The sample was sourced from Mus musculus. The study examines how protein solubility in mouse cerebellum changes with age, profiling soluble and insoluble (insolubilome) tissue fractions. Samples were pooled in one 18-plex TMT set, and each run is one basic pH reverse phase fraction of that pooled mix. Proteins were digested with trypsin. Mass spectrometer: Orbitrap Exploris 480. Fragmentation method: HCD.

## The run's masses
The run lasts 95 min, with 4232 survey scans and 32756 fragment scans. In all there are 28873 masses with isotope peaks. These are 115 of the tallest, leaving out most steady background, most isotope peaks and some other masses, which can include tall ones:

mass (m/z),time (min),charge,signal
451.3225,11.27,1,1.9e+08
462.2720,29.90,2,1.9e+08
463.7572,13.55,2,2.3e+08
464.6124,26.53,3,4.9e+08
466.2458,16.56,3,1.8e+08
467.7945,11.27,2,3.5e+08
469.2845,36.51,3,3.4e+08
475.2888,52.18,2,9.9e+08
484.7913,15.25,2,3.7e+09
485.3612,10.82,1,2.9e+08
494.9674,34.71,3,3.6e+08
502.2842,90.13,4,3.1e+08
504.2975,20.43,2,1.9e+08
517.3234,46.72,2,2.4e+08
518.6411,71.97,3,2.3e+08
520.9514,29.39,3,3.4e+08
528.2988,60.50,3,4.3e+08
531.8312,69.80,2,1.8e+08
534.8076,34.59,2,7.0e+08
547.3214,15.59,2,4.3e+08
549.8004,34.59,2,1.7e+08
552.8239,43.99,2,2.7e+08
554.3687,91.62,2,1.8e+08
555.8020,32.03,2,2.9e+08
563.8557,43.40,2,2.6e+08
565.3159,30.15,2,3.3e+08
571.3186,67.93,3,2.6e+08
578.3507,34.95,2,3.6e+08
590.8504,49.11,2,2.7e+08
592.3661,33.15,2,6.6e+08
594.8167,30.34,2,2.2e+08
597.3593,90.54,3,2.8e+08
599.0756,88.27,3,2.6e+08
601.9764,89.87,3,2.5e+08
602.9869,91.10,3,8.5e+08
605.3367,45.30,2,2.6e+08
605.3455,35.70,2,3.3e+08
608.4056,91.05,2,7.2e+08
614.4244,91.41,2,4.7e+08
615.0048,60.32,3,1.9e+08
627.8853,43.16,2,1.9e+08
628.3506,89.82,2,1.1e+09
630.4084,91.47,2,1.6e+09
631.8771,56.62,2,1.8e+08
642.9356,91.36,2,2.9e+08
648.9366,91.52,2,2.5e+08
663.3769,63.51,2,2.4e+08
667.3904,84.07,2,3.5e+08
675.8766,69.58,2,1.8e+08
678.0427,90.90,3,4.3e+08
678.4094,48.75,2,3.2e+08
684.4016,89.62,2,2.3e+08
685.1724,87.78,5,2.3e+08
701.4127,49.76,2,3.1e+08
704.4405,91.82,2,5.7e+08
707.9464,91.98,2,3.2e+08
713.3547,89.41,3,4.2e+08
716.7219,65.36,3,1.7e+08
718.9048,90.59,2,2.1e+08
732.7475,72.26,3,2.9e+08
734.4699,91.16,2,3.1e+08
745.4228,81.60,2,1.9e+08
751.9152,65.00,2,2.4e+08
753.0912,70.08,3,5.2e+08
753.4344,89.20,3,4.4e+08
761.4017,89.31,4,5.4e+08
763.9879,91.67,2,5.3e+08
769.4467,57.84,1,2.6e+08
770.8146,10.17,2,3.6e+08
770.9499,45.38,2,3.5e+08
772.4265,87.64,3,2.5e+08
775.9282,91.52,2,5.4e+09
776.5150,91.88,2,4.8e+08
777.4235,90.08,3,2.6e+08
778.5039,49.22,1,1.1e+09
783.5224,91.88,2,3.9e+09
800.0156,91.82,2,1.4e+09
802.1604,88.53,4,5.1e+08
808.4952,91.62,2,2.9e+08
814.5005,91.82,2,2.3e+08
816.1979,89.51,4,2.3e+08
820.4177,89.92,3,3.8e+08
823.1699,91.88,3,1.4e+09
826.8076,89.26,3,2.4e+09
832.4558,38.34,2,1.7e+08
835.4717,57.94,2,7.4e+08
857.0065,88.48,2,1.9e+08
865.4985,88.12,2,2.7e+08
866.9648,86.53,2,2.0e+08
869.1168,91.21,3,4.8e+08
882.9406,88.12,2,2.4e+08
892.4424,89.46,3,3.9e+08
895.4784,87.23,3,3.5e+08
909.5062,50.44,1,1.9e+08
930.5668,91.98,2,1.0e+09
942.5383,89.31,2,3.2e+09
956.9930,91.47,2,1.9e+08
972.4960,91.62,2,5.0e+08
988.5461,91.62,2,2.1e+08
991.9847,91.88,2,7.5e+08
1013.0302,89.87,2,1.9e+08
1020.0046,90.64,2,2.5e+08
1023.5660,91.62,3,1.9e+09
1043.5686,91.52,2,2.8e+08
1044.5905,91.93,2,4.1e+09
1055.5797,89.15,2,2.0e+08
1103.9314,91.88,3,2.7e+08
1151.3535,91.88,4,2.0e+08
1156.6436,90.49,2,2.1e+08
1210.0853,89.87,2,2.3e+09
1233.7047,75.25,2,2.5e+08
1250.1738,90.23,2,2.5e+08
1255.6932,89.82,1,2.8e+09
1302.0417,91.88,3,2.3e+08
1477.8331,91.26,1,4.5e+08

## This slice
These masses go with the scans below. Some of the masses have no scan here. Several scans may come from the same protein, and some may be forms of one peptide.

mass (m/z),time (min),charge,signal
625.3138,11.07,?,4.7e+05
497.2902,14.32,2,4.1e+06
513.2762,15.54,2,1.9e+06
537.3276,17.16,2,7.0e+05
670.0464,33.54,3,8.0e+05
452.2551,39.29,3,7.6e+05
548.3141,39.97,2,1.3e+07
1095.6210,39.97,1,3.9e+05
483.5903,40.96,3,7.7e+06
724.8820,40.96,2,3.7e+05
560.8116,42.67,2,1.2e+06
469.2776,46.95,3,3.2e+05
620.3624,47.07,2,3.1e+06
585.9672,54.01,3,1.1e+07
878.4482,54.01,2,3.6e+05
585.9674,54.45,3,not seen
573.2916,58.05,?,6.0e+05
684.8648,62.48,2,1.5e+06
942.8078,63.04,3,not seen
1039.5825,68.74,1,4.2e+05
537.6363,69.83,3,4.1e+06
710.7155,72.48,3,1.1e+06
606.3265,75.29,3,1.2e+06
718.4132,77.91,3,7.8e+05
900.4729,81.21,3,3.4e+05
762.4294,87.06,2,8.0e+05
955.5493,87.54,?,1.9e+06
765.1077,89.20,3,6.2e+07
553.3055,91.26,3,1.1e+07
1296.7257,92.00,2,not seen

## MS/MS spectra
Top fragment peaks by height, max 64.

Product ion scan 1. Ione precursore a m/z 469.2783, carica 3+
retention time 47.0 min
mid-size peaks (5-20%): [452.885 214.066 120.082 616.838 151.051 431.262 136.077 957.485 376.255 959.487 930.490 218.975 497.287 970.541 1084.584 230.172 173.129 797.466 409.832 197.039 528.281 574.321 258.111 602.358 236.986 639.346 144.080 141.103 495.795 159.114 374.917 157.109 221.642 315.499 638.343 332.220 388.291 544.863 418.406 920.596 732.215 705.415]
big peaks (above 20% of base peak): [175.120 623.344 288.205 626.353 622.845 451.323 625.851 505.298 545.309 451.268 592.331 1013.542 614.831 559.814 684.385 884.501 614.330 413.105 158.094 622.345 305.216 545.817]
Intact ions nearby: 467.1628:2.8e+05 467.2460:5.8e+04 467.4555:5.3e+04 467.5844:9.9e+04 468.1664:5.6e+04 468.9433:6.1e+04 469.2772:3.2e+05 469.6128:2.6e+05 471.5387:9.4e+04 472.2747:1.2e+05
ID: (+304.21)-AESLRQELR
Confidence: 0.99
Lower-ranked matches: none in contention
Source protein: Serine/threonine-protein kinase MRCK alpha (Cdc42bpa, Q3UU96)
Peak identities:
- 157.109: y1-H2O
- 158.094: y1-NH3
- 175.120: y1
- 288.205: y2
- 305.216: tag ion
- 376.255: b1
- 431.262: b5 2+
- 451.268: y7 2+
- 505.298: b2
- 528.281: y4-NH3
- 545.309: y4
- 559.814: b7 2+
- 574.321: b3-H2O
- 592.331: b3
- 684.385: y5-NH3
- 705.415: b4
- 797.466: y6-NH3
- 884.501: y7-NH3
- 1013.542: y8-NH3

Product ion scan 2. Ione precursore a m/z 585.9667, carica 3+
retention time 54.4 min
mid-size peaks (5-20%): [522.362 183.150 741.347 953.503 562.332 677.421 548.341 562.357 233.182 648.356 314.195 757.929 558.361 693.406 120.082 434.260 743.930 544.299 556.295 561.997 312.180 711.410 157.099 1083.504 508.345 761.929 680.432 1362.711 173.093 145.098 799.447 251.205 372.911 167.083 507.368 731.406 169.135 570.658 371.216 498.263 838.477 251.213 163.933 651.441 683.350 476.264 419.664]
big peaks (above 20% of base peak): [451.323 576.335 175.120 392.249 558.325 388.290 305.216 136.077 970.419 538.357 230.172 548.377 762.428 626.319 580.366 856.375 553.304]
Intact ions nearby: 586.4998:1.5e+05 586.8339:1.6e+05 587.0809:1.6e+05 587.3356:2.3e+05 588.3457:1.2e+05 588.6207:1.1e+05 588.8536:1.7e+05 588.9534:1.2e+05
ID: (+304.21)-SPSPLNDDQWHR
Confidence: 0.99
Lower-ranked matches: none in contention
Source protein: Contactin-associated protein-like 2 (Cntnap2, Q9CPW0)
Peak identities:
- 175.120: y1
- 305.216: tag ion
- 312.180: y2
- 392.249: b1
- 498.263: y3
- 548.341: a3
- 558.325: b3-H2O
- 576.335: b3
- 626.319: y4
- 741.347: y5
- 856.375: y6
- 970.419: y7
- 1083.504: y8

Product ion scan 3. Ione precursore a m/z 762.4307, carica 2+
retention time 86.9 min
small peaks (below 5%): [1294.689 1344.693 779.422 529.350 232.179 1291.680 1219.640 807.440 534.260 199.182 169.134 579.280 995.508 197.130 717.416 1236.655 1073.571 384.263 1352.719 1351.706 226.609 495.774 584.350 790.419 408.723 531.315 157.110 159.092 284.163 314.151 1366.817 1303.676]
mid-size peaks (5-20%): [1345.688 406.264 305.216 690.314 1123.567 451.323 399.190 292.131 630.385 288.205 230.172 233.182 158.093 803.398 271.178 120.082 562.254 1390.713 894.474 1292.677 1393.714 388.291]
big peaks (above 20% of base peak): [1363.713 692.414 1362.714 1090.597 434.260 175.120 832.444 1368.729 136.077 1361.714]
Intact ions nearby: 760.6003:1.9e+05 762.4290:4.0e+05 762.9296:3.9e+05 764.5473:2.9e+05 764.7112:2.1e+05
ID: (+304.21)-EPVSDYQILR
Confidence: 0.99
Lower-ranked matches: none in contention
Source protein: Transcription initiation factor TFIID subunit 8 (Taf8, Q9EQH4)
Peak identities:
- 136.077: immonium Y
- 157.110: y1-H2O
- 158.093: y1-NH3
- 169.134: PV-CO internal
- 175.120: y1
- 197.130: PV internal
- 271.178: y2-NH3
- 284.163: PVS internal
- 288.205: y2
- 292.131: YQ internal
- 305.216: tag ion
- 384.263: y3-NH3
- 399.190: PVSD internal
- 406.264: a1
- 434.260: b1
- 529.350: y4
- 531.315: b2
- 562.254: PVSDY internal
- 630.385: b3
- 690.314: PVSDYQ internal
- 692.414: y5
- 717.416: b4
- 790.419: y6-NH3
- 807.440: y6
- 832.444: b5
- 894.474: y7
- 995.508: b6
- 1073.571: y9-NH3
- 1090.597: y9
- 1123.567: b7
- 1236.655: b8

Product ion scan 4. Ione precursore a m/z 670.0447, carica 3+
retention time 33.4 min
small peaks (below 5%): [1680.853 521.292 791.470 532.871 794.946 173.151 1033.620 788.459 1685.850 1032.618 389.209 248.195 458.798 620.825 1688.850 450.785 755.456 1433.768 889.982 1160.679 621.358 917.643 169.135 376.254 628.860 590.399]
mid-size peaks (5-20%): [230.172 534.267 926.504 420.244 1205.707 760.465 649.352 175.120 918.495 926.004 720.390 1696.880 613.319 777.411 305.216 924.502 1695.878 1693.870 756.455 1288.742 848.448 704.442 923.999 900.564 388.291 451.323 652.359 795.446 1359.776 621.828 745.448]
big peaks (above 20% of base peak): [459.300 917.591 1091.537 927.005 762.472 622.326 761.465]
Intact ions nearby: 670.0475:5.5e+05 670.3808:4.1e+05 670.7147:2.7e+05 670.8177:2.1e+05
ID: (+304.21)-DTQAGAQDPVNK(+304.21)R
Confidence: 0.99
Lower-ranked matches: none in contention
Source protein: DENN domain-containing protein 4C (Dennd4c, A6H8H2)
Peak identities:
- 175.120: y1
- 305.216: tag ion
- 420.244: b1
- 450.785: y5-NH3 2+
- 459.300: y5 2+
- 521.292: b2
- 590.399: y2-NH3
- 621.358: a3
- 649.352: b3
- 704.442: y3-NH3
- 720.390: b4
- 777.411: b5
- 794.946: y12 2+
- 795.446: y12 2+ isotope
- 848.448: b6
- 900.564: y5-NH3
- 917.591: y5
- 1032.618: y6
- 1033.620: y6 isotope
- 1091.537: b8
- 1160.679: y7
- 1288.742: y9
- 1359.776: y10

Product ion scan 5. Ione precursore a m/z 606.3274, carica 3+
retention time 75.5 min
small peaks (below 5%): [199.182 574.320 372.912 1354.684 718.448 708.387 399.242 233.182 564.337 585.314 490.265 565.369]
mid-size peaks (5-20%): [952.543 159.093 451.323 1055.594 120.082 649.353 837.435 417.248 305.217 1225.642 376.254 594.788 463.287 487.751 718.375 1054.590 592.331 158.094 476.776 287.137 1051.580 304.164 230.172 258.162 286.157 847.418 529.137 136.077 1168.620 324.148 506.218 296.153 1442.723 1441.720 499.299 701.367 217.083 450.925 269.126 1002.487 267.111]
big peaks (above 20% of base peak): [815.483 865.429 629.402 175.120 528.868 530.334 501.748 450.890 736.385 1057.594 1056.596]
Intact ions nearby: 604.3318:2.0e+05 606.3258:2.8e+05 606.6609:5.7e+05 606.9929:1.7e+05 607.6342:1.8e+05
ID: (+304.21)-ASEGSEHWVLIER
Confidence: 0.99
Lower-ranked matches: none in contention
Source protein: Erythrocyte membrane protein band 4.1 like 1 (Epb41l1, E9PV14)
Peak identities:
- 158.094: y1-NH3
- 159.093: immonium W
- 175.120: y1
- 217.083: SE internal
- 258.162: WV-CO internal
- 267.111: EH internal
- 286.157: WV internal
- 287.137: y2-NH3
- 296.153: HW-CO internal
- 304.164: y2
- 305.217: tag ion
- 324.148: HW internal
- 376.254: b1
- 399.242: y3-H2O
- 417.248: y3
- 463.287: b2
- 476.776: y7 2+
- 501.748: b7 2+
- 530.334: y4
- 564.337: a3
- 574.320: b3-H2O
- 592.331: b3
- 594.788: b8 2+
- 629.402: y5
- 649.353: b4
- 708.387: a5
- 718.375: b5-H2O
- 736.385: b5
- 815.483: y6
- 837.435: a6
- 847.418: b6-H2O
- 865.429: b6
- 952.543: y7
- 1002.487: b7
- 1168.620: y9
- 1225.642: y10
- 1354.684: y11
- 1441.720: y12
- 1442.723: y12 isotope

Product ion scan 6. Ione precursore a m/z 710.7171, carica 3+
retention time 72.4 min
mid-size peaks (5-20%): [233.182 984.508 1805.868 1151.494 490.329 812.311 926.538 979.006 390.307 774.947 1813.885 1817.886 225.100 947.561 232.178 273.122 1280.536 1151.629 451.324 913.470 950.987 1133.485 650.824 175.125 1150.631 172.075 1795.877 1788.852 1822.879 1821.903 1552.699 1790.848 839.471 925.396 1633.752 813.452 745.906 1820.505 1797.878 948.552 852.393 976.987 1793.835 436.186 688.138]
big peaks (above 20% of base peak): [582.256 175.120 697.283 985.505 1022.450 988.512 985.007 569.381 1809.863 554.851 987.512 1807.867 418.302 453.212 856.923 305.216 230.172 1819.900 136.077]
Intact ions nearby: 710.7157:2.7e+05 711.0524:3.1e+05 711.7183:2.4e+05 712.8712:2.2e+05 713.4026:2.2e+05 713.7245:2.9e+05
ID: (+304.21)-IK(+304.21)EEPLDDEYDR
Confidence: 0.99
Lower-ranked matches: none in contention
Source protein: Zinc finger MYM-type protein 4 (Zmym4, A2A791)
Peak identities:
- 136.077: immonium Y
- 175.120: y1
- 273.122: y2-NH3
- 305.216: tag ion
- 390.307: a1
- 418.302: b1
- 436.186: y3-NH3
- 453.212: y3
- 490.329: b3 2+
- 554.851: b4 2+
- 582.256: y4
- 697.283: y5
- 774.947: b8 2+
- 812.311: y6
- 839.471: b9 2+
- 856.923: y11 2+
- 925.396: y7
- 1022.450: y8
- 1133.485: y9-H2O
- 1151.494: y9
- 1280.536: y10

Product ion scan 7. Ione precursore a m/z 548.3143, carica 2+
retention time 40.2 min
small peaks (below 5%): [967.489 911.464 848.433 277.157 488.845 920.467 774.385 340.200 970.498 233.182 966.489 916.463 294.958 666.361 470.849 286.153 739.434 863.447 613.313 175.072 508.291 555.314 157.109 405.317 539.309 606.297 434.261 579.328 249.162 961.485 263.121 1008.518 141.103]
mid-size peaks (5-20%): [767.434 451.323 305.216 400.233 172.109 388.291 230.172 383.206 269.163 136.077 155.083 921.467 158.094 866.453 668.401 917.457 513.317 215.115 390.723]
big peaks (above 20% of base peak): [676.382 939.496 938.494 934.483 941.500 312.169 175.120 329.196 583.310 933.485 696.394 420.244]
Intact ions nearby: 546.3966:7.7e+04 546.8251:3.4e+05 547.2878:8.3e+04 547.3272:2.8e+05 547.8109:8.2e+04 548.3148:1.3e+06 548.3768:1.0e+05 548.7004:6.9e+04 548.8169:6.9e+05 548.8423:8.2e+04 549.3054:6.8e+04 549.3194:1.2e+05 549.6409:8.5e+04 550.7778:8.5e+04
ID: (+304.21)-DYIAPGR
Confidence: 0.99
Lower-ranked matches: none in contention
Source protein: Haptoglobin (Hp, Q61646)
Peak identities:
- 136.077: immonium Y
- 155.083: PG internal
- 157.109: y1-H2O
- 158.094: y1-NH3
- 175.120: y1
- 215.115: y2-NH3
- 249.162: YI-CO internal
- 277.157: YI internal
- 305.216: tag ion
- 312.169: y3-NH3
- 329.196: y3
- 383.206: y4-NH3
- 400.233: y4
- 420.244: b1
- 513.317: y5
- 539.309: parent-H2O 2+
- 555.314: a2
- 583.310: b2
- 668.401: a3
- 676.382: y6
- 696.394: b3
- 739.434: a4
- 767.434: b4

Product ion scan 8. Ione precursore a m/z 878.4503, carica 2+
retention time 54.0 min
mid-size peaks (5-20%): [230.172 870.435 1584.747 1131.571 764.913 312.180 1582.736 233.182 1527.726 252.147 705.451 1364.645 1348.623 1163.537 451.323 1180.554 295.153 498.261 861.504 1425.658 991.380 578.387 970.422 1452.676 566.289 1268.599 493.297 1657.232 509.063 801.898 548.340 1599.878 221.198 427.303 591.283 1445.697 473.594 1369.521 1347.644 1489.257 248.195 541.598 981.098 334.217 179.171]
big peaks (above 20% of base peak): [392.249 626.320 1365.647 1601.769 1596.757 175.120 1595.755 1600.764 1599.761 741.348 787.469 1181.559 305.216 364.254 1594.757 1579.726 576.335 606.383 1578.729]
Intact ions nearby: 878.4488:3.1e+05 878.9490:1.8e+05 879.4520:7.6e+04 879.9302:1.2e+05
Same neutral mass as scan 2, at another charge and at about the same time. The peaks in common include that scan's b1, b3, y1, y2, y3, y4, y5 and y7.
ID: (+304.21)-SPSPLNDDQWHR
Confidence: 0.99
Lower-ranked matches: none in contention
Source protein: Contactin-associated protein-like 2 (Cntnap2, Q9CPW0)
Peak identities:
- 175.120: y1
- 295.153: y2-NH3
- 305.216: tag ion
- 312.180: y2
- 364.254: a1
- 392.249: b1
- 498.261: y3
- 548.340: a3
- 576.335: b3
- 626.320: y4
- 741.348: y5
- 970.422: y7
- 1163.537: y9-NH3
- 1180.554: y9
- 1364.645: y11

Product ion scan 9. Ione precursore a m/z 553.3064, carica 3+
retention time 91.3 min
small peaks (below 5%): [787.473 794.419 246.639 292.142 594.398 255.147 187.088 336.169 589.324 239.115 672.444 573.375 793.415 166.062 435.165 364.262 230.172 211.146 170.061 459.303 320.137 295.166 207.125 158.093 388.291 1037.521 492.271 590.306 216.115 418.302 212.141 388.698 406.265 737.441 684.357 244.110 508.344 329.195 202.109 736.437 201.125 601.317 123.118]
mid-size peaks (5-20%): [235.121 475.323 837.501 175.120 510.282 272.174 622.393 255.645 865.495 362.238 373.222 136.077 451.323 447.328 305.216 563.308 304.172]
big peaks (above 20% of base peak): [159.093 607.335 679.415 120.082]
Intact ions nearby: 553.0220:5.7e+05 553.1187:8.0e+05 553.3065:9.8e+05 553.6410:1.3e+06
ID: (+304.21)-GLFGWWPHTPR
Confidence: 0.99
Lower-ranked matches: none in contention
Source protein: Rho guanine nucleotide exchange factor 33 (Arhgef33, A0A286YCR0)
Peak identities:
- 120.082: immonium F
- 158.093: y1-NH3
- 159.093: immonium W
- 175.120: y1
- 207.125: PH-CO internal
- 216.115: GW-CO internal
- 235.121: PH internal
- 239.115: HT internal
- 244.110: GW internal
- 246.639: y4-H2O 2+
- 255.147: y2-NH3
- 255.645: y4 2+
- 272.174: y2
- 295.166: y5-H2O 2+
- 304.172: y5 2+
- 305.216: tag ion
- 336.169: PHT internal
- 362.238: b1
- 373.222: y3
- 388.698: y6-NH3 2+
- 447.328: a2
- 475.323: b2
- 492.271: y4-H2O
- 510.282: y4
- 589.324: y5-H2O
- 590.306: y5-NH3
- 594.398: a3
- 607.335: y5
- 622.393: b3
- 679.415: b4
- 793.415: y6
- 837.501: a5
- 865.495: b5

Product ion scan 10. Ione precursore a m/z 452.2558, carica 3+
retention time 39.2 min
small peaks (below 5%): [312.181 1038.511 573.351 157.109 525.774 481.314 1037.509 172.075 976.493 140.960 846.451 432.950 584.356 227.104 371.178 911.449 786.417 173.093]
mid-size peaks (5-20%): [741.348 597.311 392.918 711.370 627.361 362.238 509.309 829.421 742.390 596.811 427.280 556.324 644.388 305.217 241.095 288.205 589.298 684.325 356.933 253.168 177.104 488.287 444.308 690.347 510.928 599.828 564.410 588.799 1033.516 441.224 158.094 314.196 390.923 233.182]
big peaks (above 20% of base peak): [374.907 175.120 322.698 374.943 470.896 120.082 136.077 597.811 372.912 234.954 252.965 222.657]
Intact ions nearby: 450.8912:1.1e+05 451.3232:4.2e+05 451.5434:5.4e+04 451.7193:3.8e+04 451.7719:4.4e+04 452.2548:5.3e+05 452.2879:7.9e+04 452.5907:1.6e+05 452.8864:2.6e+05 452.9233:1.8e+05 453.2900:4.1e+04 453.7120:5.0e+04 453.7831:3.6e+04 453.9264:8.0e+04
ID: (+304.21)-GFSDAEIRR
Confidence: 0.99
Lower-ranked matches: none in contention
Source protein: Chromodomain-helicase-DNA-binding protein 1 (Chd1, P40201)
Peak identities:
- 120.082: immonium F
- 157.109: y1-H2O
- 158.094: y1-NH3
- 175.120: y1
- 222.657: y3 2+
- 305.217: tag ion
- 314.196: y2-NH3
- 322.698: y5 2+
- 362.238: b1
- 427.280: y3-NH3
- 444.308: y3
- 481.314: a2
- 509.309: b2
- 556.324: y4-NH3
- 573.351: y4
- 627.361: y5-NH3
- 644.388: y5
- 711.370: b4
- 742.390: y6-NH3
- 829.421: y7-NH3
- 846.451: y7
- 911.449: b6
- 976.493: y8-NH3

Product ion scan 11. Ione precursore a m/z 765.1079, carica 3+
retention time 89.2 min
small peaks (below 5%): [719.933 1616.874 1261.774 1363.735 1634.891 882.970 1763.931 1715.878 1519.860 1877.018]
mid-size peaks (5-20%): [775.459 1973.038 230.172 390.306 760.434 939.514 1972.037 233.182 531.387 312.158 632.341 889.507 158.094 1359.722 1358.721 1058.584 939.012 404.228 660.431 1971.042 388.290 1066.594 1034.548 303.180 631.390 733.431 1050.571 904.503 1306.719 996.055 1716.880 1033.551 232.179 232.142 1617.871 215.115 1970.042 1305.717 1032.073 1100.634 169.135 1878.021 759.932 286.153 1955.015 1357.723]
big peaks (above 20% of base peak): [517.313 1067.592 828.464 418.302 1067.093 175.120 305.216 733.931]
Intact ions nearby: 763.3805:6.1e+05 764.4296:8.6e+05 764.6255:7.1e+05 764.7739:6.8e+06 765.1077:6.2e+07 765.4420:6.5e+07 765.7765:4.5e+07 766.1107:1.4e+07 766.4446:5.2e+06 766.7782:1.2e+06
ID: (+304.21)-IIEDEEK(+304.21)PVDLTAGR
Confidence: 0.99
Lower-ranked matches: none in contention
Source protein: Protein piccolo (Pclo, Q9QYX7)
Peak identities:
- 158.094: y1-NH3
- 175.120: y1
- 215.115: y2-NH3
- 232.142: y2
- 286.153: y3-NH3
- 303.180: y3
- 305.216: tag ion
- 312.158: PVD internal
- 390.306: a1
- 404.228: y4
- 418.302: b1
- 517.313: y5
- 531.387: b2
- 632.341: y6
- 660.431: b3
- 733.431: b7 2+
- 759.932: y11 2+
- 775.459: b4
- 828.464: y8
- 904.503: b5
- 1033.551: b6

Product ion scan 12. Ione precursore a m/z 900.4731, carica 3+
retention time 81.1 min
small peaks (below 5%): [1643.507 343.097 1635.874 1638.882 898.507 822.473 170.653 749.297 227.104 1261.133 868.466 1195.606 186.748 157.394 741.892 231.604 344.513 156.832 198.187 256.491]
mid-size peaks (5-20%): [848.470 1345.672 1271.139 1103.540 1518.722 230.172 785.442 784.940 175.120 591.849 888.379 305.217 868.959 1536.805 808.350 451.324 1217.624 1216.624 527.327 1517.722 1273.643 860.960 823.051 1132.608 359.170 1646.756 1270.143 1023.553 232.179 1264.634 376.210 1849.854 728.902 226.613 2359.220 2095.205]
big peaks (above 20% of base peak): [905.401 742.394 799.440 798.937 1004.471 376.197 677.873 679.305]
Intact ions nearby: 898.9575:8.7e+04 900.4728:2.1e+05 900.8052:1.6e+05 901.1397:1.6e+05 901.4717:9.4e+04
ID: (+304.21)-NK(+304.21)MAEGDELVVPETSDNSR
Confidence: 0.99
Lower-ranked matches: none in contention
Source protein: Serine/threonine-protein kinase MRCK alpha (Cdc42bpa, Q3UU96)
Peak identities:
- 175.120: y1
- 227.104: PE internal
- 305.217: tag ion
- 359.170: y3-NH3
- 376.197: y3
- 527.327: b4 2+
- 591.849: b5 2+
- 677.873: b7 2+
- 679.305: y6
- 742.394: b8 2+
- 798.937: b9 2+
- 799.440: b9 2+ isotope
- 808.350: y7
- 848.470: b10 2+
- 888.379: y8-NH3
- 905.401: y8
- 1004.471: y9
- 1103.540: y10
- 1216.624: y11
- 1217.624: y11 isotope
- 1345.672: y12
- 1517.722: y14
- 1646.756: y15

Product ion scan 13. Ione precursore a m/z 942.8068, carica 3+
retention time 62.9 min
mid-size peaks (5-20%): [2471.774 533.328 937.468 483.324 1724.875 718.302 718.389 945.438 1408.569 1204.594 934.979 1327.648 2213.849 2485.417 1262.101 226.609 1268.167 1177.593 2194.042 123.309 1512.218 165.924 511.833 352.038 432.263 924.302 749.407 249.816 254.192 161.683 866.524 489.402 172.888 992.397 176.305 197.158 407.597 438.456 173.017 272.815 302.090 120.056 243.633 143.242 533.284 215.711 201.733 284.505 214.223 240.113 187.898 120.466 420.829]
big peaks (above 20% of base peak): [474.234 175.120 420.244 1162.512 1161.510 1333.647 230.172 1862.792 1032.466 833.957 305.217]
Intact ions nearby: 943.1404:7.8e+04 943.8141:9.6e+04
ID: (+304.21)-DLK(+304.21)GPSSQEDESGGLEDSPDR
Confidence: 0.99
Lower-ranked matches: none in contention
Source protein: Erythrocyte membrane protein band 4.1 like 1 (Epb41l1, E9PV14)
Peak identities:
- 175.120: y1
- 305.217: tag ion
- 420.244: b1
- 474.234: y4
- 483.324: b3 2+
- 511.833: b4 2+
- 533.328: b2
- 718.302: y6
- 945.438: y9
- 1032.466: y10
- 1161.510: y11
- 1162.512: y11 isotope

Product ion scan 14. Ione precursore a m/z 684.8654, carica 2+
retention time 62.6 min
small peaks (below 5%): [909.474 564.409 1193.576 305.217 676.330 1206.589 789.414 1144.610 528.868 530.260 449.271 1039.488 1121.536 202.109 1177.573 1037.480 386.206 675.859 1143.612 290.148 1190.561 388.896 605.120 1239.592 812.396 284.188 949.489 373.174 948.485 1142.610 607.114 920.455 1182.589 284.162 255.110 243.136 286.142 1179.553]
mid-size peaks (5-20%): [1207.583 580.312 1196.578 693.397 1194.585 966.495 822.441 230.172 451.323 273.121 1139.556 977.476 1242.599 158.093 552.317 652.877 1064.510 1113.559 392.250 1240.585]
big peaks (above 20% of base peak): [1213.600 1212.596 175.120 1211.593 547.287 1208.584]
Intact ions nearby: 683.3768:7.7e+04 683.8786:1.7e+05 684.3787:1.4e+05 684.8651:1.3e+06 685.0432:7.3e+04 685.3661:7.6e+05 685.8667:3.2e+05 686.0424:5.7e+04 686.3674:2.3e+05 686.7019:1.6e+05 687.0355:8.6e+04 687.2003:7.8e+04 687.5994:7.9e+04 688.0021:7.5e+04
ID: (+304.21)-SGMLESGIDR
Confidence: 0.99
Lower-ranked matches: none in contention
Source protein: Biorientation of chromosomes in cell division protein 1-like 1 (Bod1l, E9Q6J5)
Peak identities:
- 158.093: y1-NH3
- 175.120: y1
- 273.121: y2-NH3
- 286.142: GID internal
- 290.148: y2
- 305.217: tag ion
- 373.174: SGID internal
- 386.206: y3-NH3
- 392.250: b1
- 449.271: b2
- 530.260: y5-NH3
- 547.287: y5
- 552.317: a3
- 580.312: b3
- 675.859: parent-H2O 2+
- 676.330: y6
- 693.397: b4
- 789.414: y7
- 822.441: b5
- 909.474: b6
- 920.455: y8
- 948.485: b7-H2O
- 949.489: b7-H2O isotope
- 966.495: b7
- 977.476: y9

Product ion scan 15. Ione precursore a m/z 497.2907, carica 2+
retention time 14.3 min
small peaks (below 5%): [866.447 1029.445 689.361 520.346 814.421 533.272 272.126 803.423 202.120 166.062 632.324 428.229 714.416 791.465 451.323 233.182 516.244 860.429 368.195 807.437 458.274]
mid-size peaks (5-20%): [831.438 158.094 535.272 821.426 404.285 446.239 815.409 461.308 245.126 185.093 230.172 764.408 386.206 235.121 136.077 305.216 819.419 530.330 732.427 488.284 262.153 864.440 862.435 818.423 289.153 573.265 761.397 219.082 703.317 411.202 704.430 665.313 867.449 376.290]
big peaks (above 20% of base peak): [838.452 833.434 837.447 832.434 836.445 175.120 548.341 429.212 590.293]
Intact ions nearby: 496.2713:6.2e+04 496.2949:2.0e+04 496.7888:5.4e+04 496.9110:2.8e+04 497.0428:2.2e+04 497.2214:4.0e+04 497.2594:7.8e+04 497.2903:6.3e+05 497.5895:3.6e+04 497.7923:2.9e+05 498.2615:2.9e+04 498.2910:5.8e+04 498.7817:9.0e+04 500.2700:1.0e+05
ID: (+304.21)-VGSPSSR
Confidence: 0.95
Lower-ranked matches: none in contention
Source protein: Acylphosphatase-2 (Acyp2, P56375)
Peak identities:
- 158.094: y1-NH3
- 175.120: y1
- 245.126: y2-NH3
- 262.153: y2
- 272.126: SPS internal
- 305.216: tag ion
- 376.290: a1
- 404.285: b1
- 428.229: y4-H2O
- 429.212: y4-NH3
- 446.239: y4
- 461.308: b2
- 488.284: parent-H2O 2+
- 516.244: y5-NH3
- 520.346: a3
- 530.330: b3-H2O
- 533.272: y5
- 548.341: b3
- 573.265: y6-NH3
- 590.293: y6
- 704.430: a5
- 714.416: b5-H2O
- 732.427: b5

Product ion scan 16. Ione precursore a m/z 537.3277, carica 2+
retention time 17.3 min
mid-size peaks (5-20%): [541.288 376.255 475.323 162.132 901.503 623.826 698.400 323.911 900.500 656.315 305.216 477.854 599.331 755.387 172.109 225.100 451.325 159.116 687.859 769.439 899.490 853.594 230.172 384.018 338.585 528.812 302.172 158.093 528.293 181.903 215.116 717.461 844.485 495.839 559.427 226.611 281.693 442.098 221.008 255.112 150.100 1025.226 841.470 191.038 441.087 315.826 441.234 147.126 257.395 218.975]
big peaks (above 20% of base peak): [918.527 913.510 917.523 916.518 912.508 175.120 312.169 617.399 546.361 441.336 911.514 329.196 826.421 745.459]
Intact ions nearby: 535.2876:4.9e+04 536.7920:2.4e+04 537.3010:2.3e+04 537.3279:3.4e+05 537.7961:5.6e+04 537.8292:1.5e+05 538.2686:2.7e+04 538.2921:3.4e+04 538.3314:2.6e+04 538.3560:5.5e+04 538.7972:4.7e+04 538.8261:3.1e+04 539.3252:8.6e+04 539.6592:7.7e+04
ID: (+304.21)-AVAAQPGR
Confidence: 0.99
Lower-ranked matches: none in contention
Source protein: Histone acetyltransferase KAT5 (Kat5, Q8CHK4)
Peak identities:
- 158.093: y1-NH3
- 175.120: y1
- 215.116: y2-NH3
- 305.216: tag ion
- 312.169: y3-NH3
- 329.196: y3
- 376.255: b1
- 475.323: b2
- 528.293: y5
- 528.812: parent-NH3 2+
- 546.361: b3
- 599.331: y6
- 617.399: b4
- 698.400: y7
- 717.461: a5
- 745.459: b5

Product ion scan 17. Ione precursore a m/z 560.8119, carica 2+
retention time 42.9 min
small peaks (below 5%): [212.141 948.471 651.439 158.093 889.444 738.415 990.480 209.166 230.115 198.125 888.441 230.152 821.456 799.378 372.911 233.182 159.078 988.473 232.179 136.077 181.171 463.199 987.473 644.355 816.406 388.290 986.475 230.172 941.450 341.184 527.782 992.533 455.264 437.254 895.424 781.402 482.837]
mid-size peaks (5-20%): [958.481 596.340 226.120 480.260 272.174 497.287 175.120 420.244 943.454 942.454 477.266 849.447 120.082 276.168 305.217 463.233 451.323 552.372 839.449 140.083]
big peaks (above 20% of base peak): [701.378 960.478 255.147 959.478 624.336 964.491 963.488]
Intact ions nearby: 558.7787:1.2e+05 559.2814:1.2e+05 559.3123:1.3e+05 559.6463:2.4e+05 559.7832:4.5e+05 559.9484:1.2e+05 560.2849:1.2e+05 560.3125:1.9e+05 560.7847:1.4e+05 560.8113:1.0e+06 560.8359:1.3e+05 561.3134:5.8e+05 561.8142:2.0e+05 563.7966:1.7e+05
ID: (+304.21)-DGFPQPR
Confidence: 0.99
Lower-ranked matches: none in contention
Source protein: Zinc finger MYM-type protein 4 (Zmym4, A2A791)
Peak identities:
- 120.082: immonium F
- 158.093: y1-NH3
- 175.120: y1
- 198.125: PQ-CO internal
- 226.120: PQ internal
- 255.147: y2-NH3
- 272.174: y2
- 305.217: tag ion
- 420.244: b1
- 477.266: b2
- 480.260: y4-NH3
- 497.287: y4
- 596.340: a3
- 624.336: b3
- 644.355: y5
- 701.378: y6
- 821.456: a5
- 849.447: b5

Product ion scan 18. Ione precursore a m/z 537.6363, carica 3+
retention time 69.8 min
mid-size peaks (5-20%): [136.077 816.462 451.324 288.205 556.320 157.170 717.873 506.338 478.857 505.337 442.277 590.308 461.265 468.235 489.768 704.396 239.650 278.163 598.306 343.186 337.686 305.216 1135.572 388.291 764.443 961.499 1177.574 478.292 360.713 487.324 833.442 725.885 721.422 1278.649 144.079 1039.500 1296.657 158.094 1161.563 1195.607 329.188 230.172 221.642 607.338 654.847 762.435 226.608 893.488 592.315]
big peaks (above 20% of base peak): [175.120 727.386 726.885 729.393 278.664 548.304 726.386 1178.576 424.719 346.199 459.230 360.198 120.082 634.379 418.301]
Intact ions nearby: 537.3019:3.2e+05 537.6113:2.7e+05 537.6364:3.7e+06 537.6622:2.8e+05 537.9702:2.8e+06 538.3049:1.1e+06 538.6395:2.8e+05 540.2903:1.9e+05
ID: (+304.21)-LSEQELEFRR
Confidence: 0.99
Lower-ranked matches: none in contention
Source protein: MICOS complex subunit Mic60 (Immt, Q8CAQ8)
Peak identities:
- 120.082: immonium F
- 158.094: y1-NH3
- 175.120: y1
- 239.650: y3 2+
- 305.216: tag ion
- 360.713: y5 2+
- 418.301: b1
- 461.265: y3-NH3
- 478.292: y3
- 487.324: b2-H2O
- 505.337: b2
- 590.308: y4-NH3
- 607.338: y4
- 634.379: b3
- 762.435: b4

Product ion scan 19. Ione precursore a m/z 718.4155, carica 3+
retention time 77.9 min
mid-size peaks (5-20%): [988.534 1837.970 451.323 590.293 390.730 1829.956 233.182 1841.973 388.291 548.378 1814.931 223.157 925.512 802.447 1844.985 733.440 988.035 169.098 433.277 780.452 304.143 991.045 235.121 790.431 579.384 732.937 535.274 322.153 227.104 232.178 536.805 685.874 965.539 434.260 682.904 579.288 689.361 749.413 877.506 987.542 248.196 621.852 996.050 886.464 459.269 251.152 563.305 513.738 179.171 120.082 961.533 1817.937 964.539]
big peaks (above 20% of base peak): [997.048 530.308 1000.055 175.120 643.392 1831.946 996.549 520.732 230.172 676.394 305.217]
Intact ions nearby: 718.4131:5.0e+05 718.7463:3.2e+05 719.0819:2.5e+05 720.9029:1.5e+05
ID: (+304.21)-EELNK(+304.21)ELVQASER
Confidence: 0.99
Lower-ranked matches: none in contention
Source protein: Serine/threonine-protein kinase MRCK alpha (Cdc42bpa, Q3UU96)
Peak identities:
- 175.120: y1
- 305.217: tag ion
- 434.260: b1
- 563.305: b2
- 590.293: y5
- 676.394: b3
- 689.361: y6
- 732.937: b7 2+
- 733.440: b7 2+ isotope
- 790.431: b4
- 802.447: y7

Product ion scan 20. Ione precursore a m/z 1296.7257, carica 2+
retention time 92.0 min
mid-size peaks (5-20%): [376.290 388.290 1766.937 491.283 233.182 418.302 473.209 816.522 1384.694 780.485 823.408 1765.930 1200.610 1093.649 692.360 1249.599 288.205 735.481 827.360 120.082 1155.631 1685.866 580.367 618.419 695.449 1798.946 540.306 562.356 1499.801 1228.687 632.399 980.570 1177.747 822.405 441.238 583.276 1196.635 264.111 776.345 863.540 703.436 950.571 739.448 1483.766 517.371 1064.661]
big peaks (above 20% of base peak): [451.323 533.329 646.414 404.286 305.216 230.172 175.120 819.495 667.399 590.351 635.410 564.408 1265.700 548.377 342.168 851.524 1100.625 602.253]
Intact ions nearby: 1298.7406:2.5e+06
ID: (+304.21)-VELPLEDQVGDLEALSEK(+304.21)
Confidence: 0.99
Lower-ranked matches: none in contention
Source protein: A-kinase anchor protein 12 (Akap12, Q9WTQ5)
Peak identities:
- 305.216: tag ion
- 376.290: a1
- 404.286: b1
- 451.323: y1
- 533.329: b2
- 562.356: y2-H2O
- 580.367: y2
- 583.276: PLEDQ internal
- 618.419: a3
- 646.414: b3
- 667.399: y3
- 780.485: y4
- 851.524: y5
- 980.570: y6
- 1093.649: y7
- 1100.625: b7
- 1228.687: b8
- 1265.700: y9
- 1499.801: b11

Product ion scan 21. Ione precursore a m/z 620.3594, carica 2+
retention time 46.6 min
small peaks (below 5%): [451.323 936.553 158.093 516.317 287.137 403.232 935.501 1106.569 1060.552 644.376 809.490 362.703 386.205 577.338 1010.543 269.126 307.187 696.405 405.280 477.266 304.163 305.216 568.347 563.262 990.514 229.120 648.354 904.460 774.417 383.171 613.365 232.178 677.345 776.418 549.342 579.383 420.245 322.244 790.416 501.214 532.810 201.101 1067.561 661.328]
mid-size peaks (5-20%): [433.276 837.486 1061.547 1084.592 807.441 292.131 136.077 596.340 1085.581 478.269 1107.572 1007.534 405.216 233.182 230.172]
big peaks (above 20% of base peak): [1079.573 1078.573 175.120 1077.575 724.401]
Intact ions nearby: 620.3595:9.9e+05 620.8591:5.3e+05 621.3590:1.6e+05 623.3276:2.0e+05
ID: (+304.21)-QYQIVER
Confidence: 0.99
Lower-ranked matches: none in contention
Source protein: Chromodomain-helicase-DNA-binding protein 1 (Chd1, P40201) (or a close relative)
Peak identities:
- 136.077: immonium Y
- 158.093: y1-NH3
- 175.120: y1
- 287.137: y2-NH3
- 304.163: y2
- 305.216: tag ion
- 386.205: y3-NH3
- 403.232: y3
- 405.216: YQI internal
- 405.280: a1
- 433.276: b1
- 516.317: y4
- 568.347: a2
- 596.340: b2
- 644.376: y5
- 696.405: a3
- 724.401: b3
- 790.416: y6-NH3
- 807.441: y6
- 809.490: a4
- 837.486: b4
- 936.553: b5

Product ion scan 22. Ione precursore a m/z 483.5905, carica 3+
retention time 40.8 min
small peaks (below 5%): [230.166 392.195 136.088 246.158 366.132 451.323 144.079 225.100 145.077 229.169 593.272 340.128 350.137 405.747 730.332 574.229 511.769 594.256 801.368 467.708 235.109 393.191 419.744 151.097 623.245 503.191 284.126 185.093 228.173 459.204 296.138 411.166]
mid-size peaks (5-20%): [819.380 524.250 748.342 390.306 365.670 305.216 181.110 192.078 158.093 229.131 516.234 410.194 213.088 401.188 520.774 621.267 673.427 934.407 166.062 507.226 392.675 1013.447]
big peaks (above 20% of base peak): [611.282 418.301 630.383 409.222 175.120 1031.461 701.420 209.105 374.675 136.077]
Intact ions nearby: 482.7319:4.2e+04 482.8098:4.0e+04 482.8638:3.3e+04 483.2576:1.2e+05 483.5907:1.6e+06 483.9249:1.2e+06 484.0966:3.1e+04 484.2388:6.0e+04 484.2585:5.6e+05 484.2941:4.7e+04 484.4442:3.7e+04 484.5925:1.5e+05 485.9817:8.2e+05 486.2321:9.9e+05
ID: (+304.21)-LPDAHSDYAR
Confidence: 0.99
Lower-ranked matches: none in contention
Source protein: RNA-binding protein 14 (Rbm14, Q8C2Q3)
Peak identities:
- 136.077: immonium Y
- 158.093: y1-NH3
- 175.120: y1
- 181.110: AH-CO internal
- 185.093: PD-CO internal
- 209.105: AH internal
- 213.088: PD internal
- 225.100: HS internal
- 229.131: y2-NH3
- 235.109: YA internal
- 246.158: y2
- 284.126: PDA internal
- 296.138: AHS internal
- 305.216: tag ion
- 340.128: HSD internal
- 350.137: DYA internal
- 365.670: y6-H2O 2+
- 366.132: SDY internal
- 374.675: y6 2+
- 390.306: a1
- 392.195: y3-NH3
- 401.188: y7-H2O 2+
- 409.222: y3
- 410.194: y7 2+
- 411.166: DAHS internal
- 418.301: b1
- 419.744: b5 2+
- 467.708: y8 2+
- 503.191: HSDY internal
- 507.226: y4-NH3
- 511.769: b7-H2O 2+
- 516.234: y9 2+
- 520.774: b7 2+
- 524.250: y4
- 593.272: y5-H2O
- 594.256: y5-NH3
- 611.282: y5
- 623.245: PDAHSD internal
- 630.383: b3
- 673.427: a4
- 701.420: b4
- 730.332: y6-H2O
- 748.342: y6
- 801.368: y7-H2O
- 819.380: y7
- 934.407: y8
- 1013.447: y9-H2O
- 1031.461: y9

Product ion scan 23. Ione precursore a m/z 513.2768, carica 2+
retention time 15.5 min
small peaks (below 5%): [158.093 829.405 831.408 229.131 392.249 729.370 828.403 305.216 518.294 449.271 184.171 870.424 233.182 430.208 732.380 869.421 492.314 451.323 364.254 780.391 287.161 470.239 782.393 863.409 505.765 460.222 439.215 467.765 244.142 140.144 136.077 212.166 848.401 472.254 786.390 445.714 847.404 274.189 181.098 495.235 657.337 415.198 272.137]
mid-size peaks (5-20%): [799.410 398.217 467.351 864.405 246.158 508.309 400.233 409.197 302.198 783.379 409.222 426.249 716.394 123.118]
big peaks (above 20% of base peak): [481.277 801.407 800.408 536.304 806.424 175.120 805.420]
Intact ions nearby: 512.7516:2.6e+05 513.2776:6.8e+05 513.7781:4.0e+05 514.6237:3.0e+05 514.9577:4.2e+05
ID: (+304.21)-SGSPM(+15.99)AR
Confidence: 0.99
Lower-ranked matches: none in contention
Source protein: Myelin basic protein (Mbp, P04370)
Peak identities:
- 158.093: y1-NH3
- 175.120: y1
- 229.131: y2-NH3
- 246.158: y2
- 305.216: tag ion
- 364.254: a1
- 392.249: b1
- 426.249: y4-CH4SO
- 449.271: b2
- 481.277: parent-CH4SO 2+
- 508.309: a3
- 518.294: b3-H2O
- 536.304: b3
- 716.394: b5-CH4SO
- 780.391: b5

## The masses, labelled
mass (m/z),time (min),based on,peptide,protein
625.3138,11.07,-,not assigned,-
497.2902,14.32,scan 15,(+304.21)-VGSPSSR,Acyp2
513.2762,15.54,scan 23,(+304.21)-SGSPM(+15.99)AR,Mbp
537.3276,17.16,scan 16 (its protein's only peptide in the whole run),(+304.21)-AVAAQPGR,Kat5 (rests on one peptide)
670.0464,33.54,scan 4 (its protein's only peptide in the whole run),(+304.21)-DTQAGAQDPVNK(+304.21)R,Dennd4c (rests on one peptide)
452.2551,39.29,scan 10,(+304.21)-GFSDAEIRR,Chd1
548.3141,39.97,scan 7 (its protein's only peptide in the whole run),(+304.21)-DYIAPGR,Hp (rests on one peptide)
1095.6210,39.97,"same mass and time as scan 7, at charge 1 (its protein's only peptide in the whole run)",(+304.21)-DYIAPGR,Hp (rests on one peptide)
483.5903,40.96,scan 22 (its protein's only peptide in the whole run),(+304.21)-LPDAHSDYAR,Rbm14 (rests on one peptide)
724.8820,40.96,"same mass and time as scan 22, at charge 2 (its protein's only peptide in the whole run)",(+304.21)-LPDAHSDYAR,Rbm14 (rests on one peptide)
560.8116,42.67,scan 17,(+304.21)-DGFPQPR,Zmym4
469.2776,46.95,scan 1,(+304.21)-AESLRQELR,Cdc42bpa
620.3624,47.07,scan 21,(+304.21)-QYQIVER,Chd1 (or a close relative)
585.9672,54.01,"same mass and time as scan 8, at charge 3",(+304.21)-SPSPLNDDQWHR,Cntnap2
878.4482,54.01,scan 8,(+304.21)-SPSPLNDDQWHR,Cntnap2
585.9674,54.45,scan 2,(+304.21)-SPSPLNDDQWHR,Cntnap2
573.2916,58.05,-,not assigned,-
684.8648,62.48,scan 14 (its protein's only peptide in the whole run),(+304.21)-SGMLESGIDR,Bod1l (rests on one peptide)
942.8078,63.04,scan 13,(+304.21)-DLK(+304.21)GPSSQEDESGGLEDSPDR,Epb41l1
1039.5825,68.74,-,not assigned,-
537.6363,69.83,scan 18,(+304.21)-LSEQELEFRR,Immt
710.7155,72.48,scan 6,(+304.21)-IK(+304.21)EEPLDDEYDR,Zmym4
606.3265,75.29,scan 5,(+304.21)-ASEGSEHWVLIER,Epb41l1
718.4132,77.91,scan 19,(+304.21)-EELNK(+304.21)ELVQASER,Cdc42bpa
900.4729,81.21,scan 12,(+304.21)-NK(+304.21)MAEGDELVVPETSDNSR,Cdc42bpa
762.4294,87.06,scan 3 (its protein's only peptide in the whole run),(+304.21)-EPVSDYQILR,Taf8 (rests on one peptide)
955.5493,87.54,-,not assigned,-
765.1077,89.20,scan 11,(+304.21)-IIEDEEK(+304.21)PVDLTAGR,Pclo
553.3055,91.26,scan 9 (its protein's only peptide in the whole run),(+304.21)-GLFGWWPHTPR,Arhgef33 (rests on one peptide)
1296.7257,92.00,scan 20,(+304.21)-VELPLEDQVGDLEALSEK(+304.21),Akap12

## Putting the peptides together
- Scans 1, 12 and 19: 3 peptides of Serine/threonine-protein kinase MRCK alpha (Cdc42bpa, Q3UU96). These scans cover residues 545-557, 614-622 and 1500-1518 of its 1719 residues.
- Scans 5 and 13: 2 peptides of Erythrocyte membrane protein band 4.1 like 1 (Epb41l1, E9PV14). These scans cover residues 553-565 and 1337-1357 of its 1556 residues.
- Scans 6 and 17: 2 peptides of Zinc finger MYM-type protein 4 (Zmym4, A2A791). These scans cover residues 249-260 and 1169-1175 of its 1549 residues.
- Scans 10 and 21: 2 peptides of Chromodomain-helicase-DNA-binding protein 1 (Chd1, P40201). These scans cover residues 385-391 and 1123-1131 of its 1711 residues. 1 of the peptides could also come from a close relative.